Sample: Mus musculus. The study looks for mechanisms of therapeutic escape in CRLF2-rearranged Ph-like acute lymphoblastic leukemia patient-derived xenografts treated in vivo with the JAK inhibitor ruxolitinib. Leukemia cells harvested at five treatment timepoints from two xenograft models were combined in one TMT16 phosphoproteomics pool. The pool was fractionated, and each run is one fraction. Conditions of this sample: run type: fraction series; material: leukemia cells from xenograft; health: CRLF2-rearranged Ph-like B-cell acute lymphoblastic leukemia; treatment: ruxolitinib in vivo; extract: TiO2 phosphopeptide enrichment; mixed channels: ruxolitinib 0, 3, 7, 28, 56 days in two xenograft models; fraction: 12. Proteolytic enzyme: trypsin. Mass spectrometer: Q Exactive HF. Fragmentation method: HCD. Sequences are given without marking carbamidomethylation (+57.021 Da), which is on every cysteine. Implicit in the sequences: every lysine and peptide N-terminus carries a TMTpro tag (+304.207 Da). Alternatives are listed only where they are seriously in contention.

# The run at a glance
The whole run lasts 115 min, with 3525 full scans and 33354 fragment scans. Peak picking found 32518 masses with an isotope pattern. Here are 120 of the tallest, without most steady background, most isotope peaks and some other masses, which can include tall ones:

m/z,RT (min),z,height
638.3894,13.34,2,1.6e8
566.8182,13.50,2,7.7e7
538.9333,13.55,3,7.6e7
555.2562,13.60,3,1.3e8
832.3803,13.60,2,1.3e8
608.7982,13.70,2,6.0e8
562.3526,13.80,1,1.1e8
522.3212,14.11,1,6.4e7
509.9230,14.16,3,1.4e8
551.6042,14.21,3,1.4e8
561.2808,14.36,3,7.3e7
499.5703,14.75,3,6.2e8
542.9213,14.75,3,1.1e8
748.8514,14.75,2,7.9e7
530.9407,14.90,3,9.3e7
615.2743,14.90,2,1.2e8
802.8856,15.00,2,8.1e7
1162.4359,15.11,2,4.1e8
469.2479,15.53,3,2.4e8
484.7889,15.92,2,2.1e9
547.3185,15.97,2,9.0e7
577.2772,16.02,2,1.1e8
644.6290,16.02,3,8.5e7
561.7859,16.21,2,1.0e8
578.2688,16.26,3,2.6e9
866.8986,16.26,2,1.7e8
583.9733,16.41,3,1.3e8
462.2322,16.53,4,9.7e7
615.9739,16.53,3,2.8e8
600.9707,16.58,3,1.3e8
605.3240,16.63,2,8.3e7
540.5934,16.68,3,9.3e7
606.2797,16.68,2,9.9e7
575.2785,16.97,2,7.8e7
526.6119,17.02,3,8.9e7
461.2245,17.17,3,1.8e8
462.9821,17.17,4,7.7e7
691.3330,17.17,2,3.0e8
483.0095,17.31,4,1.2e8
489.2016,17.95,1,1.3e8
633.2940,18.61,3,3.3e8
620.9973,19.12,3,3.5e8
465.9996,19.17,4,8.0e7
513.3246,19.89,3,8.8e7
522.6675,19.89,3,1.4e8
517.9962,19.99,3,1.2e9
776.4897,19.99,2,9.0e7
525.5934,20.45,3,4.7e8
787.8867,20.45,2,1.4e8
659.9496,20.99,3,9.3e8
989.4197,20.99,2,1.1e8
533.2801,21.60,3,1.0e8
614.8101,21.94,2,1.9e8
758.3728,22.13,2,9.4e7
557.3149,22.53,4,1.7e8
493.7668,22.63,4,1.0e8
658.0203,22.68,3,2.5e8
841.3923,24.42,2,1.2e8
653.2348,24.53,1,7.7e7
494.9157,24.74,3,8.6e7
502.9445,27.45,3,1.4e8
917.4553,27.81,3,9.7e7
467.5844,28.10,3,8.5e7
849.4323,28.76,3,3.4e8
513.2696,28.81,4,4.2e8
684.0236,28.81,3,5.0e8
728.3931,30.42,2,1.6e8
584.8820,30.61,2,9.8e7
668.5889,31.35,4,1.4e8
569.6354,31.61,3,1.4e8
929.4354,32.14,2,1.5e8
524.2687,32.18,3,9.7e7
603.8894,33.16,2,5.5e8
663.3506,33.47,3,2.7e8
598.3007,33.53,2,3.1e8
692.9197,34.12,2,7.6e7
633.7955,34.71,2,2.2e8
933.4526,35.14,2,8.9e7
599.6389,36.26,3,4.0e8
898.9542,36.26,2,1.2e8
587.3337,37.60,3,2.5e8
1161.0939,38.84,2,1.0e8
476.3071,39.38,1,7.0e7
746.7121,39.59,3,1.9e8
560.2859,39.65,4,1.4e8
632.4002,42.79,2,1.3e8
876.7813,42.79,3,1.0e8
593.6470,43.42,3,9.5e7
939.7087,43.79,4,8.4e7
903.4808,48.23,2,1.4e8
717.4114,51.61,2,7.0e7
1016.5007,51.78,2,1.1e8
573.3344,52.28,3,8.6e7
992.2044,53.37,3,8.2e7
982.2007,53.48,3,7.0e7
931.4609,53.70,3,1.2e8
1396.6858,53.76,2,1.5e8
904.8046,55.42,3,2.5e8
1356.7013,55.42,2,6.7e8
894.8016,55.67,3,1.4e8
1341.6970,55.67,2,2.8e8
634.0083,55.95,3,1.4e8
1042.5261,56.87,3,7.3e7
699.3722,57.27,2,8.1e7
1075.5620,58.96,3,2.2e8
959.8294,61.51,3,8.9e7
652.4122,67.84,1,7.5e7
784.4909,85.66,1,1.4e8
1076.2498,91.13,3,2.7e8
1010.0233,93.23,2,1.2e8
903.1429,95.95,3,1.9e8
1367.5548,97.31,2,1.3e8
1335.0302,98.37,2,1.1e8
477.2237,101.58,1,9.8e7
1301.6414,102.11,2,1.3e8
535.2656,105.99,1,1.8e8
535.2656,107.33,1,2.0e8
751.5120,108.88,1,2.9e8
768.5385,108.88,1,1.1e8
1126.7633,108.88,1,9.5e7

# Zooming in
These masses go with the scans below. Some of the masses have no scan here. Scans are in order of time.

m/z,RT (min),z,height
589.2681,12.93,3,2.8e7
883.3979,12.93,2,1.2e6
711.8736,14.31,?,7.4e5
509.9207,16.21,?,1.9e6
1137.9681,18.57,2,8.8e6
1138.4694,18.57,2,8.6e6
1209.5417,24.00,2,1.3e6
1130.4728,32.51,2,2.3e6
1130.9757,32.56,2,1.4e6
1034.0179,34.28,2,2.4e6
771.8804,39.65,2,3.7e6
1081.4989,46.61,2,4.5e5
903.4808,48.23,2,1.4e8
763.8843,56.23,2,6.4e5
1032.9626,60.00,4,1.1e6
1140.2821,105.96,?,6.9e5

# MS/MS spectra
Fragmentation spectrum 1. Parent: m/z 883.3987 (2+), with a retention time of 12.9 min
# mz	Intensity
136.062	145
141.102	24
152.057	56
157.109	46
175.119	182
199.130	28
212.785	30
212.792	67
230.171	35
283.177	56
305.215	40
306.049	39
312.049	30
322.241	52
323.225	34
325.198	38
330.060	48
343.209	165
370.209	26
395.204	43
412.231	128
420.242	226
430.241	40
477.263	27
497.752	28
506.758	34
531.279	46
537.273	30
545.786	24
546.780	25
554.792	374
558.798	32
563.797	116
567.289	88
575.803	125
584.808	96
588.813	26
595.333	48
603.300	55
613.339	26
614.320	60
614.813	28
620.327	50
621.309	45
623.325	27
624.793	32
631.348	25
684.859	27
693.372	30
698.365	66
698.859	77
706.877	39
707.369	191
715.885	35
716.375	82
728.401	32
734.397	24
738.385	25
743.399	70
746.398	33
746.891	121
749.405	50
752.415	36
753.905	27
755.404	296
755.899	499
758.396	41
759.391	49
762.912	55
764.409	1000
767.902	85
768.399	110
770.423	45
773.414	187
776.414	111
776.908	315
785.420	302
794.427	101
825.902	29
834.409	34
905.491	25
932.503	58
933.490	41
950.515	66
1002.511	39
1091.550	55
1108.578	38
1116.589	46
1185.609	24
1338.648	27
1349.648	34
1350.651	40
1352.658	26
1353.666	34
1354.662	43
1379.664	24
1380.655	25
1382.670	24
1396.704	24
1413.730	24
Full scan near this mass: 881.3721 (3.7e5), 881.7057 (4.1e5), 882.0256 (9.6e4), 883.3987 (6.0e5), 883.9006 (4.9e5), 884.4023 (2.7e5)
Assignments:
175.119 → y1 +R
343.209 → y3 +PA
420.242 → b1 +D
477.263 → b2 +G
614.320 → b3 +H
770.423 → b4 +R
933.490 → b5 +Y
157.109 → y1-H2O
325.198 → y3-H2O
412.231 → y4-H3PO4
624.793 → y10-H3PO4++
752.415 → b4-H2O
1002.511 → b6-H3PO4
905.491 → a5
834.409 → parent-H3PO4++
305.215 → cleaved tag
Best candidate: DGHRYS[Phospho]RS[Phospho]PAR [90%]

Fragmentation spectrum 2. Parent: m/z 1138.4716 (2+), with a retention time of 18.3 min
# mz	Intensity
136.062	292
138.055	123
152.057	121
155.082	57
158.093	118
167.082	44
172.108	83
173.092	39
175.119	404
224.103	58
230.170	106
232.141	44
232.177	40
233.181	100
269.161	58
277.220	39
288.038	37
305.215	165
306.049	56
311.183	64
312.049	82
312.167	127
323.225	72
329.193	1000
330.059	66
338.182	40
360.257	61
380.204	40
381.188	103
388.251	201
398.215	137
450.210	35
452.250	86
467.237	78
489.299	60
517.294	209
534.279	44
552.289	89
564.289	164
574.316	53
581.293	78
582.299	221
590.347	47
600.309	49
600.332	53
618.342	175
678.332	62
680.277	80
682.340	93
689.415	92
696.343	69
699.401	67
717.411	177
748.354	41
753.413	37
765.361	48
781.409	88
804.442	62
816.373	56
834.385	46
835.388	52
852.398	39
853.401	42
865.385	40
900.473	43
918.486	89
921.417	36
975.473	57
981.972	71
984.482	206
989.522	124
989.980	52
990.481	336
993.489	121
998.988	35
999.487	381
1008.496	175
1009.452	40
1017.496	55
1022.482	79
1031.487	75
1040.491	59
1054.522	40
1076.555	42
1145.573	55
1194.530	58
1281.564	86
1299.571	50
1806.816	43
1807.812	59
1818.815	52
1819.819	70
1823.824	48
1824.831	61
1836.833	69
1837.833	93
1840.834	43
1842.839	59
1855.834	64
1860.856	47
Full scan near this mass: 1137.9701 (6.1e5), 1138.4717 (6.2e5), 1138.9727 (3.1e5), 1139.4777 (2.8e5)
Assignments:
175.119 → y1 +R
232.141 → y2 +G
329.193 → y3 +P
680.277 → y6 +PSS[Phospho]
452.250 → b1 +M[Oxidation]
581.293 → b2 +E
682.340 → b3 +T
781.409 → b4 +V
158.093 → y1-NH3
311.183 → y3-H2O
312.167 → y3-NH3
398.215 → y4-H3PO4
582.299 → y6-H3PO4
696.343 → y7-H3PO4
517.294 → b2-CH4SO
618.342 → b3-CH4SO
717.411 → b4-CH4SO
753.413 → a4
305.215 → cleaved tag
Best candidate: M[Oxidation]ETVS[Phospho]NASSSSNPSS[Phospho]PGR picked at isotope +1 [45%] or M[Oxidation]ETVSNAS[Phospho]SSSNPSS[Phospho]PGR picked at isotope +1 [15%] or M[Oxidation]ETVSNASS[Phospho]SSNPSS[Phospho]PGR picked at isotope +1 [15%] or M[Oxidation]ETVSNASSSS[Phospho]NPSS[Phospho]PGR picked at isotope +1 [10%] or something else [15%]

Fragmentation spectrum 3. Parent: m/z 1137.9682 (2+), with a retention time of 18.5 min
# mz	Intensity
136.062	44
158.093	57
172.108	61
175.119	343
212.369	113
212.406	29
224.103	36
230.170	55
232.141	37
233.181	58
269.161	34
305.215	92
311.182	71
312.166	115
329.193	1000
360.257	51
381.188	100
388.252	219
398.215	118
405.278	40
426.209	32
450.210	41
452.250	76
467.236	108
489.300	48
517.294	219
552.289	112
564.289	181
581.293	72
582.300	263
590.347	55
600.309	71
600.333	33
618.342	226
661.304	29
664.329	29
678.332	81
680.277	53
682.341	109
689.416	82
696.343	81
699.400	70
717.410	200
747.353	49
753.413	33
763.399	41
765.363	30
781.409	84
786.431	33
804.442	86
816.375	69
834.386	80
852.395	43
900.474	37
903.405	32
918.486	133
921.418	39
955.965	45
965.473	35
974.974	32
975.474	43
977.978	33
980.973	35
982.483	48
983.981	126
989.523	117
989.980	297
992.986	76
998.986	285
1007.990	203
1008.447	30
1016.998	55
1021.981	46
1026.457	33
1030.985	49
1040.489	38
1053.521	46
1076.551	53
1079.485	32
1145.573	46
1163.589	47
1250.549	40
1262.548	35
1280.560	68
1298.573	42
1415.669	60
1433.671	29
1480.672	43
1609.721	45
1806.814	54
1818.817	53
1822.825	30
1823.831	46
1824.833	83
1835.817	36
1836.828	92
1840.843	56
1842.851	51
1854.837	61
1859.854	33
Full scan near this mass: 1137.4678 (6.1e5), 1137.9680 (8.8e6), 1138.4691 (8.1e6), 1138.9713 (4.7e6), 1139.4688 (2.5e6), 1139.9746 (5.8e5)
Assignments:
175.119 → y1 +R
232.141 → y2 +G
329.193 → y3 +P
680.277 → y6 +PSS[Phospho]
452.250 → b1 +M[Oxidation]
581.293 → b2 +E
682.341 → b3 +T
781.409 → b4 +V
982.483 → b6 +SN
1053.521 → b7 +A
158.093 → y1-NH3
311.182 → y3-H2O
312.166 → y3-NH3
398.215 → y4-H3PO4
582.300 → y6-H3PO4
696.343 → y7-H3PO4
517.294 → b2-CH4SO
618.342 → b3-CH4SO
664.329 → b3-H2O
717.410 → b4-CH4SO
763.399 → b4-H2O
804.442 → b5-CH4SO
918.486 → b6-CH4SO
989.523 → b7-CH4SO
1076.551 → b8-CH4SO
753.413 → a4
305.215 → cleaved tag
Best candidate: M[Oxidation]ETVSNASS[Phospho]SSNPSS[Phospho]PGR [30%] or M[Oxidation]ETVSNAS[Phospho]SSSNPSS[Phospho]PGR [30%] or M[Oxidation]ETVSNASSSS[Phospho]NPSS[Phospho]PGR [20%] or M[Oxidation]ETVSNASSS[Phospho]SNPSS[Phospho]PGR [20%]

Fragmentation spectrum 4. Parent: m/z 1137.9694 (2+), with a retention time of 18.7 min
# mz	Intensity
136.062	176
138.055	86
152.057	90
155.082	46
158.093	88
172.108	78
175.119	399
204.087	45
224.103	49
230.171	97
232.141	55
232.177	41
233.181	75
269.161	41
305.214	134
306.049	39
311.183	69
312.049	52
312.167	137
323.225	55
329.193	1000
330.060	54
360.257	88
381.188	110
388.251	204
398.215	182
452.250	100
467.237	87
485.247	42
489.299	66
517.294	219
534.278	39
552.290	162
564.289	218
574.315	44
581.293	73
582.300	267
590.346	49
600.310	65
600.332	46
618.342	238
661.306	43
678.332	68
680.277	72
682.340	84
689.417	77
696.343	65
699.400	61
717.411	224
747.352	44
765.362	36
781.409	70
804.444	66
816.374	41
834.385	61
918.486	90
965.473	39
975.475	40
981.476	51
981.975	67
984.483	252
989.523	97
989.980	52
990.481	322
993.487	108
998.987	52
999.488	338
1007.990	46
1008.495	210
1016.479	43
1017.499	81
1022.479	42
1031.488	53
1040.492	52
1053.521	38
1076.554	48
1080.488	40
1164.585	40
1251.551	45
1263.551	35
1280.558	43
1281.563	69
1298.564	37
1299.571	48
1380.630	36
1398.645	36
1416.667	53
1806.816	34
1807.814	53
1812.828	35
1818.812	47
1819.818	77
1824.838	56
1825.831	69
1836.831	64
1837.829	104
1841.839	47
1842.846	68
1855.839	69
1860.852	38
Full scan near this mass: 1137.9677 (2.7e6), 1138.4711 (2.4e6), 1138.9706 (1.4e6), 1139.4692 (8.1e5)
Assignments:
175.119 → y1 +R
232.141 → y2 +G
329.193 → y3 +P
680.277 → y6 +PSS[Phospho]
452.250 → b1 +M[Oxidation]
581.293 → b2 +E
682.340 → b3 +T
781.409 → b4 +V
1053.521 → b7 +SNA
158.093 → y1-NH3
311.183 → y3-H2O
312.167 → y3-NH3
398.215 → y4-H3PO4
485.247 → y5-H3PO4
582.300 → y6-H3PO4
696.343 → y7-H3PO4
517.294 → b2-CH4SO
618.342 → b3-CH4SO
717.411 → b4-CH4SO
804.444 → b5-CH4SO
918.486 → b6-CH4SO
989.523 → b7-CH4SO
305.214 → cleaved tag
Best candidate: M[Oxidation]ETVSNAS[Phospho]SSSNPSS[Phospho]PGR [30%] or M[Oxidation]ETVSNASS[Phospho]SSNPSS[Phospho]PGR [25%] or M[Oxidation]ETVSNASSSS[Phospho]NPSS[Phospho]PGR [20%] or M[Oxidation]ETVSNASSS[Phospho]SNPSS[Phospho]PGR [15%]

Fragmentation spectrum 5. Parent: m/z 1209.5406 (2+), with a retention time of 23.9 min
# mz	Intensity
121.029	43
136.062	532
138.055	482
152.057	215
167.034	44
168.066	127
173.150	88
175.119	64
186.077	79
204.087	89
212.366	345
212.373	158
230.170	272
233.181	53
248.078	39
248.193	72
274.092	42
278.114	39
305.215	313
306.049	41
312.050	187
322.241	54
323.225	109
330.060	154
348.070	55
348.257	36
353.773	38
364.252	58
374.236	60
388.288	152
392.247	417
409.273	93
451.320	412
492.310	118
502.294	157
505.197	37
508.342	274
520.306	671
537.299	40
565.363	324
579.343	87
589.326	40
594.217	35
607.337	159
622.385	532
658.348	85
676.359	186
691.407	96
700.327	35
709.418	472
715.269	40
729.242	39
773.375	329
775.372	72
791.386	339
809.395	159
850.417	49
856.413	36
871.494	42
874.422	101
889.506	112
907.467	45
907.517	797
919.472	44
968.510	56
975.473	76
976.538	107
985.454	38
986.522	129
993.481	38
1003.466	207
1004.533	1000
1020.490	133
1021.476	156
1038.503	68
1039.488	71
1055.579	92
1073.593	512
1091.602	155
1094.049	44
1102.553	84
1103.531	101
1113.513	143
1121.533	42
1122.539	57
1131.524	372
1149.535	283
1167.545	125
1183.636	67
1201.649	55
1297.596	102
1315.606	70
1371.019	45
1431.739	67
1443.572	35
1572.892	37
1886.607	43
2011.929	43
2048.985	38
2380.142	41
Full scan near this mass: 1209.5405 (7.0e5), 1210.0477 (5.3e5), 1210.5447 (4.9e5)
Assignments:
451.320 → y1 +K
508.342 → y2 +G
565.363 → y3 +G
622.385 → y4 +G
709.418 → y5 +S
907.517 → y7 +PT
392.247 → b1 +S
520.306 → b2 +Q
607.337 → b3 +S
809.395 → b5 +SD
691.407 → y5-H2O
889.506 → y7-H2O
976.538 → y8-H3PO4
1073.593 → y9-H3PO4
537.299 → y9-H3PO4++
1201.649 → y10-H3PO4
502.294 → b2-H2O
589.326 → b3-H2O
676.359 → b4-H2O
791.386 → b5-H2O
1021.476 → b7-H3PO4
1149.535 → b8-H3PO4
364.252 → a1
492.310 → a2
579.343 → a3
305.215 → cleaved tag
Best candidate: SQSSDT[Phospho]EQPS[Phospho]PTSGGGK [65%] or SQSS[Phospho]DTEQPS[Phospho]PTSGGGK [35%]

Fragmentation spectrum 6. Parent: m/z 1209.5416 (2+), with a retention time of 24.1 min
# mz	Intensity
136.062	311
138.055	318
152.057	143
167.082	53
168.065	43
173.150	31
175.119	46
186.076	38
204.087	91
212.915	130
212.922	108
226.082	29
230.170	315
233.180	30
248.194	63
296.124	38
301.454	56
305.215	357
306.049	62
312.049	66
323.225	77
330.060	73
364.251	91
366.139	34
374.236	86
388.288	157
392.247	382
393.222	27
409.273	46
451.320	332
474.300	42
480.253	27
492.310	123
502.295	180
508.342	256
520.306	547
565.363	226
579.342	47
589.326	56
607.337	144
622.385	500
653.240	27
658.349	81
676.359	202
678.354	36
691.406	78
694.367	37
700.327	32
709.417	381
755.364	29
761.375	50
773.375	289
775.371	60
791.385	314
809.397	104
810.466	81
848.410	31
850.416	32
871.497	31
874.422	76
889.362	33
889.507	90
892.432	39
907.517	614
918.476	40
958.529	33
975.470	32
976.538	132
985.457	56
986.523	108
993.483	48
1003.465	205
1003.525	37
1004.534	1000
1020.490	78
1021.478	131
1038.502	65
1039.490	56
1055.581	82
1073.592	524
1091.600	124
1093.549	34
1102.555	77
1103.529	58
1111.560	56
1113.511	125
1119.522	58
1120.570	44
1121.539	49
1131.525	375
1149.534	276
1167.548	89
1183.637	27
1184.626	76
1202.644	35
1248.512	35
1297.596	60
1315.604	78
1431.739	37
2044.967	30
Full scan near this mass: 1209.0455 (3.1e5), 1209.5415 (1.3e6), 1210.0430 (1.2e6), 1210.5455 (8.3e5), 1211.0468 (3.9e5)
Assignments:
451.320 → y1 +K
508.342 → y2 +G
565.363 → y3 +G
622.385 → y4 +G
709.417 → y5 +S
810.466 → y6 +T
907.517 → y7 +P
392.247 → b1 +S
520.306 → b2 +Q
607.337 → b3 +S
694.367 → b4 +S
809.397 → b5 +D
691.406 → y5-H2O
889.507 → y7-H2O
976.538 → y8-H3PO4
1073.592 → y9-H3PO4
502.295 → b2-H2O
589.326 → b3-H2O
676.359 → b4-H2O
791.385 → b5-H2O
892.432 → b6-H3PO4
1021.478 → b7-H3PO4
1149.534 → b8-H3PO4
364.251 → a1
492.310 → a2
579.342 → a3
305.215 → cleaved tag
Best candidate: SQSSDT[Phospho]EQPS[Phospho]PTSGGGK [80%] or SQSS[Phospho]DTEQPS[Phospho]PTSGGGK [20%]

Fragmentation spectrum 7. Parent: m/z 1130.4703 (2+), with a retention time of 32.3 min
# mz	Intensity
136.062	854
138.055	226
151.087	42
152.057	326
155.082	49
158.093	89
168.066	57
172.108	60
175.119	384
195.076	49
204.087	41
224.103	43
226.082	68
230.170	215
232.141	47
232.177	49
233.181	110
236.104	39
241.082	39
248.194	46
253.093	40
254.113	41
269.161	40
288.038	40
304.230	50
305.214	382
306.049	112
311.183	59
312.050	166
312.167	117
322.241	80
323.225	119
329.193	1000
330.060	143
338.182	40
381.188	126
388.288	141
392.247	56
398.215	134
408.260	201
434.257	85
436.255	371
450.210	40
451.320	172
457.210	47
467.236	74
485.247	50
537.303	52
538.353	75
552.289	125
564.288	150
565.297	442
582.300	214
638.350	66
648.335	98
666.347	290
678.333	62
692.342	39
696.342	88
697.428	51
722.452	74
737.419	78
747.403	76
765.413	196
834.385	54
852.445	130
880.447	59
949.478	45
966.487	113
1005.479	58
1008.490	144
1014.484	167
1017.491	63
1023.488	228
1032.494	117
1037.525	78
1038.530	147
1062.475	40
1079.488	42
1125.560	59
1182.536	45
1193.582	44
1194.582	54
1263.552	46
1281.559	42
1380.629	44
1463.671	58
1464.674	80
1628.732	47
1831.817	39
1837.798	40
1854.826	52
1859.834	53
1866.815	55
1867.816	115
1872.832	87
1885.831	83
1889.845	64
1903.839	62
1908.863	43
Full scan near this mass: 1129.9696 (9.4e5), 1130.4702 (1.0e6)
Assignments:
175.119 → y1 +R
232.141 → y2 +G
329.193 → y3 +P
436.255 → b1 +M
565.297 → b2 +E
666.347 → b3 +T
765.413 → b4 +V
852.445 → b5 +S
966.487 → b6 +N
1037.525 → b7 +A
158.093 → y1-NH3
311.183 → y3-H2O
312.167 → y3-NH3
398.215 → y4-H3PO4
485.247 → y5-H3PO4
582.300 → y6-H3PO4
696.342 → y7-H3PO4
648.335 → b3-H2O
747.403 → b4-H2O
1193.582 → b9-H3PO4
408.260 → a1
537.303 → a2
638.350 → a3
737.419 → a4
305.214 → cleaved tag
1038.530 → b7 13C
1194.582 → b9-H3PO4 13C
Best candidate: METVSNAS[Phospho]SSSNPSS[Phospho]PGR picked at isotope +1 [40%] or METVSNASS[Phospho]SSNPSS[Phospho]PGR picked at isotope +1 [30%] or METVSNASSSS[Phospho]NPSS[Phospho]PGR picked at isotope +1 [15%] or METVSNASSS[Phospho]SNPSS[Phospho]PGR picked at isotope +1 [10%]

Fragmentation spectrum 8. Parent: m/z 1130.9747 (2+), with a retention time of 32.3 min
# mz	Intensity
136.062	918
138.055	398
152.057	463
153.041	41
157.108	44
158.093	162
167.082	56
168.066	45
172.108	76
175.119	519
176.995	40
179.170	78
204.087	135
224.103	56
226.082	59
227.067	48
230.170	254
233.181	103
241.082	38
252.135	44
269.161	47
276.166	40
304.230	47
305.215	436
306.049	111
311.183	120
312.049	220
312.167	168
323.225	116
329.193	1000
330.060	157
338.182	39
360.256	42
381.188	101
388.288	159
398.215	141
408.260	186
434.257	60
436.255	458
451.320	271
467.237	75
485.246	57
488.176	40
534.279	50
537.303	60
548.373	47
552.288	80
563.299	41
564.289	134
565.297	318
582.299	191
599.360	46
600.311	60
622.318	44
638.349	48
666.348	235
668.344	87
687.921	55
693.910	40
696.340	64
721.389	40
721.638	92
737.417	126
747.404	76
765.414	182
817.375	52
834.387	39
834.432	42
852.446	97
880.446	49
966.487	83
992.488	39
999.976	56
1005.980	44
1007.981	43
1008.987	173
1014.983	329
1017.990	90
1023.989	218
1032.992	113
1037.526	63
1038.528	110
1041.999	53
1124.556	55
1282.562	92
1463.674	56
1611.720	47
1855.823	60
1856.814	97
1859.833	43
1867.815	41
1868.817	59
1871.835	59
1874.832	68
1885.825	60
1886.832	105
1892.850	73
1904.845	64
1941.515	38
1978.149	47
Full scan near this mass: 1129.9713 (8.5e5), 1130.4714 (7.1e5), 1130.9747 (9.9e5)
Assignments:
175.119 → y1 +R
329.193 → y3 +PG
436.255 → b1 +M
565.297 → b2 +E
666.348 → b3 +T
765.414 → b4 +V
852.446 → b5 +S
966.487 → b6 +N
1037.526 → b7 +A
1124.556 → b8 +S
157.108 → y1-H2O
158.093 → y1-NH3
311.183 → y3-H2O
312.167 → y3-NH3
398.215 → y4-H3PO4
485.246 → y5-H3PO4
582.299 → y6-H3PO4
696.340 → y7-H3PO4
747.404 → b4-H2O
834.432 → b5-H2O
408.260 → a1
537.303 → a2
638.349 → a3
737.417 → a4
305.215 → cleaved tag
1038.528 → b7 13C
Best candidate: METVSNASS[Phospho]SSNPSS[Phospho]PGR picked at isotope +2 [40%] or METVSNASSS[Phospho]SNPSS[Phospho]PGR picked at isotope +2 [25%] or METVSNASSSS[Phospho]NPSS[Phospho]PGR picked at isotope +2 [25%]

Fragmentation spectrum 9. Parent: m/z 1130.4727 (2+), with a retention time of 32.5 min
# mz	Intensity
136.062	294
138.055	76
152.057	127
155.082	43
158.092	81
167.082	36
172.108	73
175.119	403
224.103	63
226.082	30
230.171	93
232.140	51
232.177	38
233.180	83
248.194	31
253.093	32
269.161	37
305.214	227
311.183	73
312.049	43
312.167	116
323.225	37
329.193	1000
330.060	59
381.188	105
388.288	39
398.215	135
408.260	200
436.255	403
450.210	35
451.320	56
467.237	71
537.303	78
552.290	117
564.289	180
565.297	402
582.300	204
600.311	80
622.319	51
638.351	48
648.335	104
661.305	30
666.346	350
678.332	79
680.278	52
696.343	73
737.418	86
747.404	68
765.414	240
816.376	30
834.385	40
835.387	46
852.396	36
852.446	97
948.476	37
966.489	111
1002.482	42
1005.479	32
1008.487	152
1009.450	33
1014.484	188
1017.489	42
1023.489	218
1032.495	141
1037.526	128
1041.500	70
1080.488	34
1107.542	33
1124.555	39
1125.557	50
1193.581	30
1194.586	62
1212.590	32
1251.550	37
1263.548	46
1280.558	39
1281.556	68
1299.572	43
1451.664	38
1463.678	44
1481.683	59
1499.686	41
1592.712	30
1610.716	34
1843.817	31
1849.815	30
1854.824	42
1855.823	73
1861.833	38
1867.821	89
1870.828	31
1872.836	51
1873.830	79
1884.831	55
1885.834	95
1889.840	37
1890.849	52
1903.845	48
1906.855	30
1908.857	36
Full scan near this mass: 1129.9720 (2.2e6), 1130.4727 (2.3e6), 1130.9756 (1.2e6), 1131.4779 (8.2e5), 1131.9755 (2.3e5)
Assignments:
175.119 → y1 +R
232.140 → y2 +G
329.193 → y3 +P
680.278 → y6 +PSS[Phospho]
436.255 → b1 +M
565.297 → b2 +E
666.346 → b3 +T
765.414 → b4 +V
852.446 → b5 +S
966.489 → b6 +N
1037.526 → b7 +A
1124.555 → b8 +S
158.092 → y1-NH3
311.183 → y3-H2O
312.167 → y3-NH3
398.215 → y4-H3PO4
582.300 → y6-H3PO4
696.343 → y7-H3PO4
648.335 → b3-H2O
747.404 → b4-H2O
948.476 → b6-H2O
1193.581 → b9-H3PO4
1481.683 → b12-H3PO4
408.260 → a1
537.303 → a2
638.351 → a3
737.418 → a4
155.082 → PG internal
305.214 → cleaved tag
1125.557 → b8 13C
1194.586 → b9-H3PO4 13C
Best candidate: METVSNASS[Phospho]SSNPSS[Phospho]PGR picked at isotope +1 [45%] or METVSNASSSS[Phospho]NPSS[Phospho]PGR picked at isotope +1 [35%] or METVSNASSS[Phospho]SNPSS[Phospho]PGR picked at isotope +1 [15%]

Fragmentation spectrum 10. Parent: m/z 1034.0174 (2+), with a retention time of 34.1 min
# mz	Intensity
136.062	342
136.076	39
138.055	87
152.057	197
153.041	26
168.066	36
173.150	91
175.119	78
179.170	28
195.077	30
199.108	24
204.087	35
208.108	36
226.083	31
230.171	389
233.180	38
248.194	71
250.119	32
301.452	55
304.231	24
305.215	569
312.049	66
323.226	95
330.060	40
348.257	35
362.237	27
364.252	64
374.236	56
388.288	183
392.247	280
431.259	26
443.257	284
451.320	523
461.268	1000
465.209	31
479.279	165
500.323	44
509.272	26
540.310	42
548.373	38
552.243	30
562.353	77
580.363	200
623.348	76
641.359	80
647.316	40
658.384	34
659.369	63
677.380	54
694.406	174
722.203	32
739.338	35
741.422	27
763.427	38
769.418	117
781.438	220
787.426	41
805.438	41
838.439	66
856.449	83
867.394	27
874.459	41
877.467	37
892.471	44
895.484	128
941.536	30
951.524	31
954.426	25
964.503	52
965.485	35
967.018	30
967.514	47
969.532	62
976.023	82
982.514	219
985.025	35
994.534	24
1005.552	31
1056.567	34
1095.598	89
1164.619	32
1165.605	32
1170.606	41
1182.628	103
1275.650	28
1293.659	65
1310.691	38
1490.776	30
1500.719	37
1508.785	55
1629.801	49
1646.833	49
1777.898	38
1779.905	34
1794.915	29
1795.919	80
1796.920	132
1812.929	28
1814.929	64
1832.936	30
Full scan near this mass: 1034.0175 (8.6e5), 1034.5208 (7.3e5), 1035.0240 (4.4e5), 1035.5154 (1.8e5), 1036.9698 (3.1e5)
Assignments:
451.320 → y1 +K
580.363 → y2 +E
694.406 → y3 +N
781.438 → y4 +S
895.484 → y5 +N
982.514 → y6 +S
1095.598 → y7 +L
1182.628 → y8 +S
1310.691 → y9 +Q
1508.785 → y11 +PT
392.247 → b1 +S
562.353 → y2-H2O
677.380 → y3-NH3
763.427 → y4-H2O
877.467 → y5-H2O
964.503 → y6-H2O
965.485 → y6-NH3
1164.619 → y8-H2O
1165.605 → y8-NH3
1293.659 → y9-NH3
1490.776 → y11-H2O
461.268 → b2-H3PO4
659.369 → b4-H3PO4
739.338 → b4-H2O
787.426 → b5-H3PO4
867.394 → b5-H2O
874.459 → b6-H3PO4
954.426 → b6-H2O
1275.650 → b10-H3PO4
364.252 → a1
985.025 → parent-H3PO4++
199.108 → PT internal
305.215 → cleaved tag
Best candidate: SS[Phospho]PTQSLSNSNEK [95%]

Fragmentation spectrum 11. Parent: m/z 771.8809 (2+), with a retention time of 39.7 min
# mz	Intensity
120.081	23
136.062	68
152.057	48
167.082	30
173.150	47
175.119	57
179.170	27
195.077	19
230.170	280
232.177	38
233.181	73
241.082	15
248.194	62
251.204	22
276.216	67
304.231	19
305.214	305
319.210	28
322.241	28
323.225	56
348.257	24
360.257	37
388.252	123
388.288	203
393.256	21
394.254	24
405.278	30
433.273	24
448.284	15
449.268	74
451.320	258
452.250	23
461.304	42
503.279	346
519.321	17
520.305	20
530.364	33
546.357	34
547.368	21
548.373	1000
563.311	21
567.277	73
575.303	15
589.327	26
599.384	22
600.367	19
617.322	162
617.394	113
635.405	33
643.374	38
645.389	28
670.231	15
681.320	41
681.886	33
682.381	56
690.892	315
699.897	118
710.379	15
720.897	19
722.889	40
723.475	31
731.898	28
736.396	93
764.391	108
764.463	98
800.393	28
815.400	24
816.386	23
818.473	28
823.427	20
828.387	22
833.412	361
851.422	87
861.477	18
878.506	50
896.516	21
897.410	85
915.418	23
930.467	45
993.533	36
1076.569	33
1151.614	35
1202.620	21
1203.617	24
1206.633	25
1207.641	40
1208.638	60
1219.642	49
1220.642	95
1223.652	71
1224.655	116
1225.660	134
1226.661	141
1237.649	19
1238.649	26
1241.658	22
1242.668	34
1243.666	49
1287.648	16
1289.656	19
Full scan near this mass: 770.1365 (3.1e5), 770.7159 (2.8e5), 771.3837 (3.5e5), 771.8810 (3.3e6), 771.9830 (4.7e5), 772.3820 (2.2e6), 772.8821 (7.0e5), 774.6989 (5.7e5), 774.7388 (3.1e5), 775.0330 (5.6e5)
Assignments:
451.320 → y1 +K
548.373 → y2 +P
452.250 → b1 +M[Oxidation]
567.277 → b2 +D
681.320 → b3 +N
828.387 → b4 +F
530.364 → y2-H2O
617.394 → y3-H3PO4
764.463 → y4-H3PO4
878.506 → y5-H3PO4
993.533 → y6-H3PO4
503.279 → b2-CH4SO
617.322 → b3-CH4SO
764.391 → b4-CH4SO
897.410 → b5-H3PO4
800.393 → a4
722.889 → parent-H3PO4++
120.081 → F immonium
305.214 → cleaved tag
Best candidate: M[Oxidation]DNFS[Phospho]PK [99%]

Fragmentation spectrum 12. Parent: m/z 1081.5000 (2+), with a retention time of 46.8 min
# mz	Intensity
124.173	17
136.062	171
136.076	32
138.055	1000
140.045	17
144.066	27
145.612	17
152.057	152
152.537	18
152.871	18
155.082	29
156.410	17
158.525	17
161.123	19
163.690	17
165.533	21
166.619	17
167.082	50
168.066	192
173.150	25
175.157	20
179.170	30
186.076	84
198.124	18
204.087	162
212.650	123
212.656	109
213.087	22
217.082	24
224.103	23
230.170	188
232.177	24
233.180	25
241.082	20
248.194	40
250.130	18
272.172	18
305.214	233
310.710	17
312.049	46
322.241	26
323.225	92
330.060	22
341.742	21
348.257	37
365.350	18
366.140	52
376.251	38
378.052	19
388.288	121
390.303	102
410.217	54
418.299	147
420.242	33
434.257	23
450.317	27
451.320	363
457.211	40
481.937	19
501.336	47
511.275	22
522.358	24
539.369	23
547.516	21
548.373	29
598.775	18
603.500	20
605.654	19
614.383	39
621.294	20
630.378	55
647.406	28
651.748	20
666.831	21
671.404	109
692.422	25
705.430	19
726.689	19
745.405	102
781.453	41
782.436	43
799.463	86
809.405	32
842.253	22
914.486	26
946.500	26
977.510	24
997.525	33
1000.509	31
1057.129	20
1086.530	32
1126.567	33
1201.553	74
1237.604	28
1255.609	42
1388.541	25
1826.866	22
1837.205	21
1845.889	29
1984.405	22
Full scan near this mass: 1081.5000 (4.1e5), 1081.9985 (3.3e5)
Assignments:
451.320 → y1 +K
614.383 → y2 +Y
671.404 → y3 +G
799.463 → y4 +Q
914.486 → y5 +D
418.299 → b1 +L
809.405 → b4 +M[Oxidation]ED
781.453 → y4-H2O
782.436 → y4-NH3
997.525 → y6-H3PO4
1126.567 → y7-H3PO4
1255.609 → y8-H3PO4
501.336 → b2-CH4SO
630.378 → b3-CH4SO
745.405 → b4-CH4SO
390.303 → a1
136.076 → Y immonium
305.214 → cleaved tag
Best candidate: LM[Oxidation]EDEET[Phospho]DQGYK [99%]

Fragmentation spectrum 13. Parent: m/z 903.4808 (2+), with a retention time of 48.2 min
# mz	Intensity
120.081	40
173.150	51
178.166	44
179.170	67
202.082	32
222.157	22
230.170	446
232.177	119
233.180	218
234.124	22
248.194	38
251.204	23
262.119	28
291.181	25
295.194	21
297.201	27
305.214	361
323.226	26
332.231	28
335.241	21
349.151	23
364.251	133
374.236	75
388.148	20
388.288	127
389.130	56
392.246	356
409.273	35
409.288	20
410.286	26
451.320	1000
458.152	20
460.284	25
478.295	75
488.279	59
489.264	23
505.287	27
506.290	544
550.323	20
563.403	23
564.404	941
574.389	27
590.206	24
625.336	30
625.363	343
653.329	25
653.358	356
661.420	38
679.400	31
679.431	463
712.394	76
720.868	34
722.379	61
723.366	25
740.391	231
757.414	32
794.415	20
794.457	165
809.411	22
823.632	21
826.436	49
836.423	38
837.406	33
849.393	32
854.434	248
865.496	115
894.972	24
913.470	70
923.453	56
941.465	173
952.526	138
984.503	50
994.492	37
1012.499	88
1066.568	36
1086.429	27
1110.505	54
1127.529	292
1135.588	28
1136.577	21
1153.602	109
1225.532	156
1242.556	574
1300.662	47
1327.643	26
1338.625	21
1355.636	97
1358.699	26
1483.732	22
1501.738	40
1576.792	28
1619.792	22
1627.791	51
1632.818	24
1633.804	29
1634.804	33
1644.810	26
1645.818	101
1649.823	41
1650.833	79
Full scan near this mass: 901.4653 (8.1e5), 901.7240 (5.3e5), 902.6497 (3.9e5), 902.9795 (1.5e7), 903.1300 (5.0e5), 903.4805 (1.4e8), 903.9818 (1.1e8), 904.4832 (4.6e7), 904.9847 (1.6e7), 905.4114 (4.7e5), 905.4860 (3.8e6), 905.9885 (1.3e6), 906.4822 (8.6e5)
Assignments: none
Best candidate: no peptide assigned

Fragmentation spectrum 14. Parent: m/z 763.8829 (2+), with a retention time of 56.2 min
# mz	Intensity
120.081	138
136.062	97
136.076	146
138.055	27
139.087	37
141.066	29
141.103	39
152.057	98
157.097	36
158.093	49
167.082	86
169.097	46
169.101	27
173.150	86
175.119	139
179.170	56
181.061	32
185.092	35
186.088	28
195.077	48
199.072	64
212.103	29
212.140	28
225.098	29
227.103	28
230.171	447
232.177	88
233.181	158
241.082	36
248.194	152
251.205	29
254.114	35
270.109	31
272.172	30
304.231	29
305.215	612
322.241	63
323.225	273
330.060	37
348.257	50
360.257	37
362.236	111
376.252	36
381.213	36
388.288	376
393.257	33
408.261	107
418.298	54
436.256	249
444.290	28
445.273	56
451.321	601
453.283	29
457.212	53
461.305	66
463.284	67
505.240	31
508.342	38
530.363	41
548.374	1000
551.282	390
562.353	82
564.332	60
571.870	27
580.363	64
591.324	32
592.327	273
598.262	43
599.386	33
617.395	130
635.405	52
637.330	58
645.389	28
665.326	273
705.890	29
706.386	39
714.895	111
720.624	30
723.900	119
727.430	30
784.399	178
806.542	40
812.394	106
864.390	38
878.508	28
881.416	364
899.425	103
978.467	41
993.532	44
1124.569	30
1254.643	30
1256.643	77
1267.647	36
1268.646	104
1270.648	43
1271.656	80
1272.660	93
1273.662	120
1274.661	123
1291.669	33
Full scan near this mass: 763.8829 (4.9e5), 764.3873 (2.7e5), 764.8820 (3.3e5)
Against scan 11, this peptide measures about 16.00 Da lighter. Shared peaks include that scan's y1 and y2. Shifted by that mass: that scan's b1 to 436.256, b2 to 551.282, b3 to 665.326, b4 to 812.394.
Assignments:
451.321 → y1 +K
548.374 → y2 +P
436.256 → b1 +M
551.282 → b2 +D
665.326 → b3 +N
812.394 → b4 +F
530.363 → y2-H2O
617.395 → y3-H3PO4
878.508 → y5-H3PO4
993.532 → y6-H3PO4
881.416 → b5-H3PO4
978.467 → b6-H3PO4
408.261 → a1
637.330 → a3
784.399 → a4
714.895 → parent-H3PO4++
120.081 → F immonium
305.215 → cleaved tag
Best candidate: MDNFS[Phospho]PK [99%]

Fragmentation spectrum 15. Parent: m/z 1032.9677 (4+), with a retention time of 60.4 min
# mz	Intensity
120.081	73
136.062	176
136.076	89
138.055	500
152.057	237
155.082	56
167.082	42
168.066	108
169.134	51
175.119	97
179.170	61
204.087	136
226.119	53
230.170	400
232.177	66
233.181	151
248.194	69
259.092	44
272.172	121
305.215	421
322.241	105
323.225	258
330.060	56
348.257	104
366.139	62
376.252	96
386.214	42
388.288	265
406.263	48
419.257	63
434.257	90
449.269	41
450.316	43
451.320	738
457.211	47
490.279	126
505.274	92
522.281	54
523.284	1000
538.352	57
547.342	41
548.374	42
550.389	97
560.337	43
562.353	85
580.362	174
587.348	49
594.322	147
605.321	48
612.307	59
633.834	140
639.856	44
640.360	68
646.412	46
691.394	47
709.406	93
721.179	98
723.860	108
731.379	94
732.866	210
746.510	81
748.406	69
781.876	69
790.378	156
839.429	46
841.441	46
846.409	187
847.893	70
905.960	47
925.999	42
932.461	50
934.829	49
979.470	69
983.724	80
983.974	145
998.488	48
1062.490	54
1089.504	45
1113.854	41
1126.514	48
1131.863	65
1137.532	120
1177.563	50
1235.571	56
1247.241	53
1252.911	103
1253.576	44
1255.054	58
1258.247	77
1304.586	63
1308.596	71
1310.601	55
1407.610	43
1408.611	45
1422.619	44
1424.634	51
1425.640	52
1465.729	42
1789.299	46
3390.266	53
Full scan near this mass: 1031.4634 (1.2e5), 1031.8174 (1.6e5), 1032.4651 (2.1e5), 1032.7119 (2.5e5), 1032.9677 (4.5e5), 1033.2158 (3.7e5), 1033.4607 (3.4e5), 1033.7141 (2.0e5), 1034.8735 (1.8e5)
Assignments: none
Best candidate: no peptide assigned

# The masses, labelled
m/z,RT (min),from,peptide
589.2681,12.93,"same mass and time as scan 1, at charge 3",DGHRYS[Phospho]RS[Phospho]PAR
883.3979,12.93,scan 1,DGHRYS[Phospho]RS[Phospho]PAR
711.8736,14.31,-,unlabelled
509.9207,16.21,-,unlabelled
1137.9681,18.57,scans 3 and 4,M[Oxidation]ETVSNASS[Phospho]SSNPSS[Phospho]PGR (site uncertain)
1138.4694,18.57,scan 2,M[Oxidation]ETVS[Phospho]NASSSSNPSS[Phospho]PGR picked at isotope +1 (site uncertain)
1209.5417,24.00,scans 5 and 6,SQSSDT[Phospho]EQPS[Phospho]PTSGGGK (site uncertain)
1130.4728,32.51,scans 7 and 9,METVSNASS[Phospho]SSNPSS[Phospho]PGR picked at isotope +1 (site uncertain)
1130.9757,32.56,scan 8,METVSNASS[Phospho]SSNPSS[Phospho]PGR picked at isotope +2 (site uncertain)
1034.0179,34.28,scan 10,SS[Phospho]PTQSLSNSNEK
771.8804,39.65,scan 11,M[Oxidation]DNFS[Phospho]PK
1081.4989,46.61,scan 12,LM[Oxidation]EDEET[Phospho]DQGYK
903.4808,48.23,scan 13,unlabelled
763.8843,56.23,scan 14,MDNFS[Phospho]PK
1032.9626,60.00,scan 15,unlabelled
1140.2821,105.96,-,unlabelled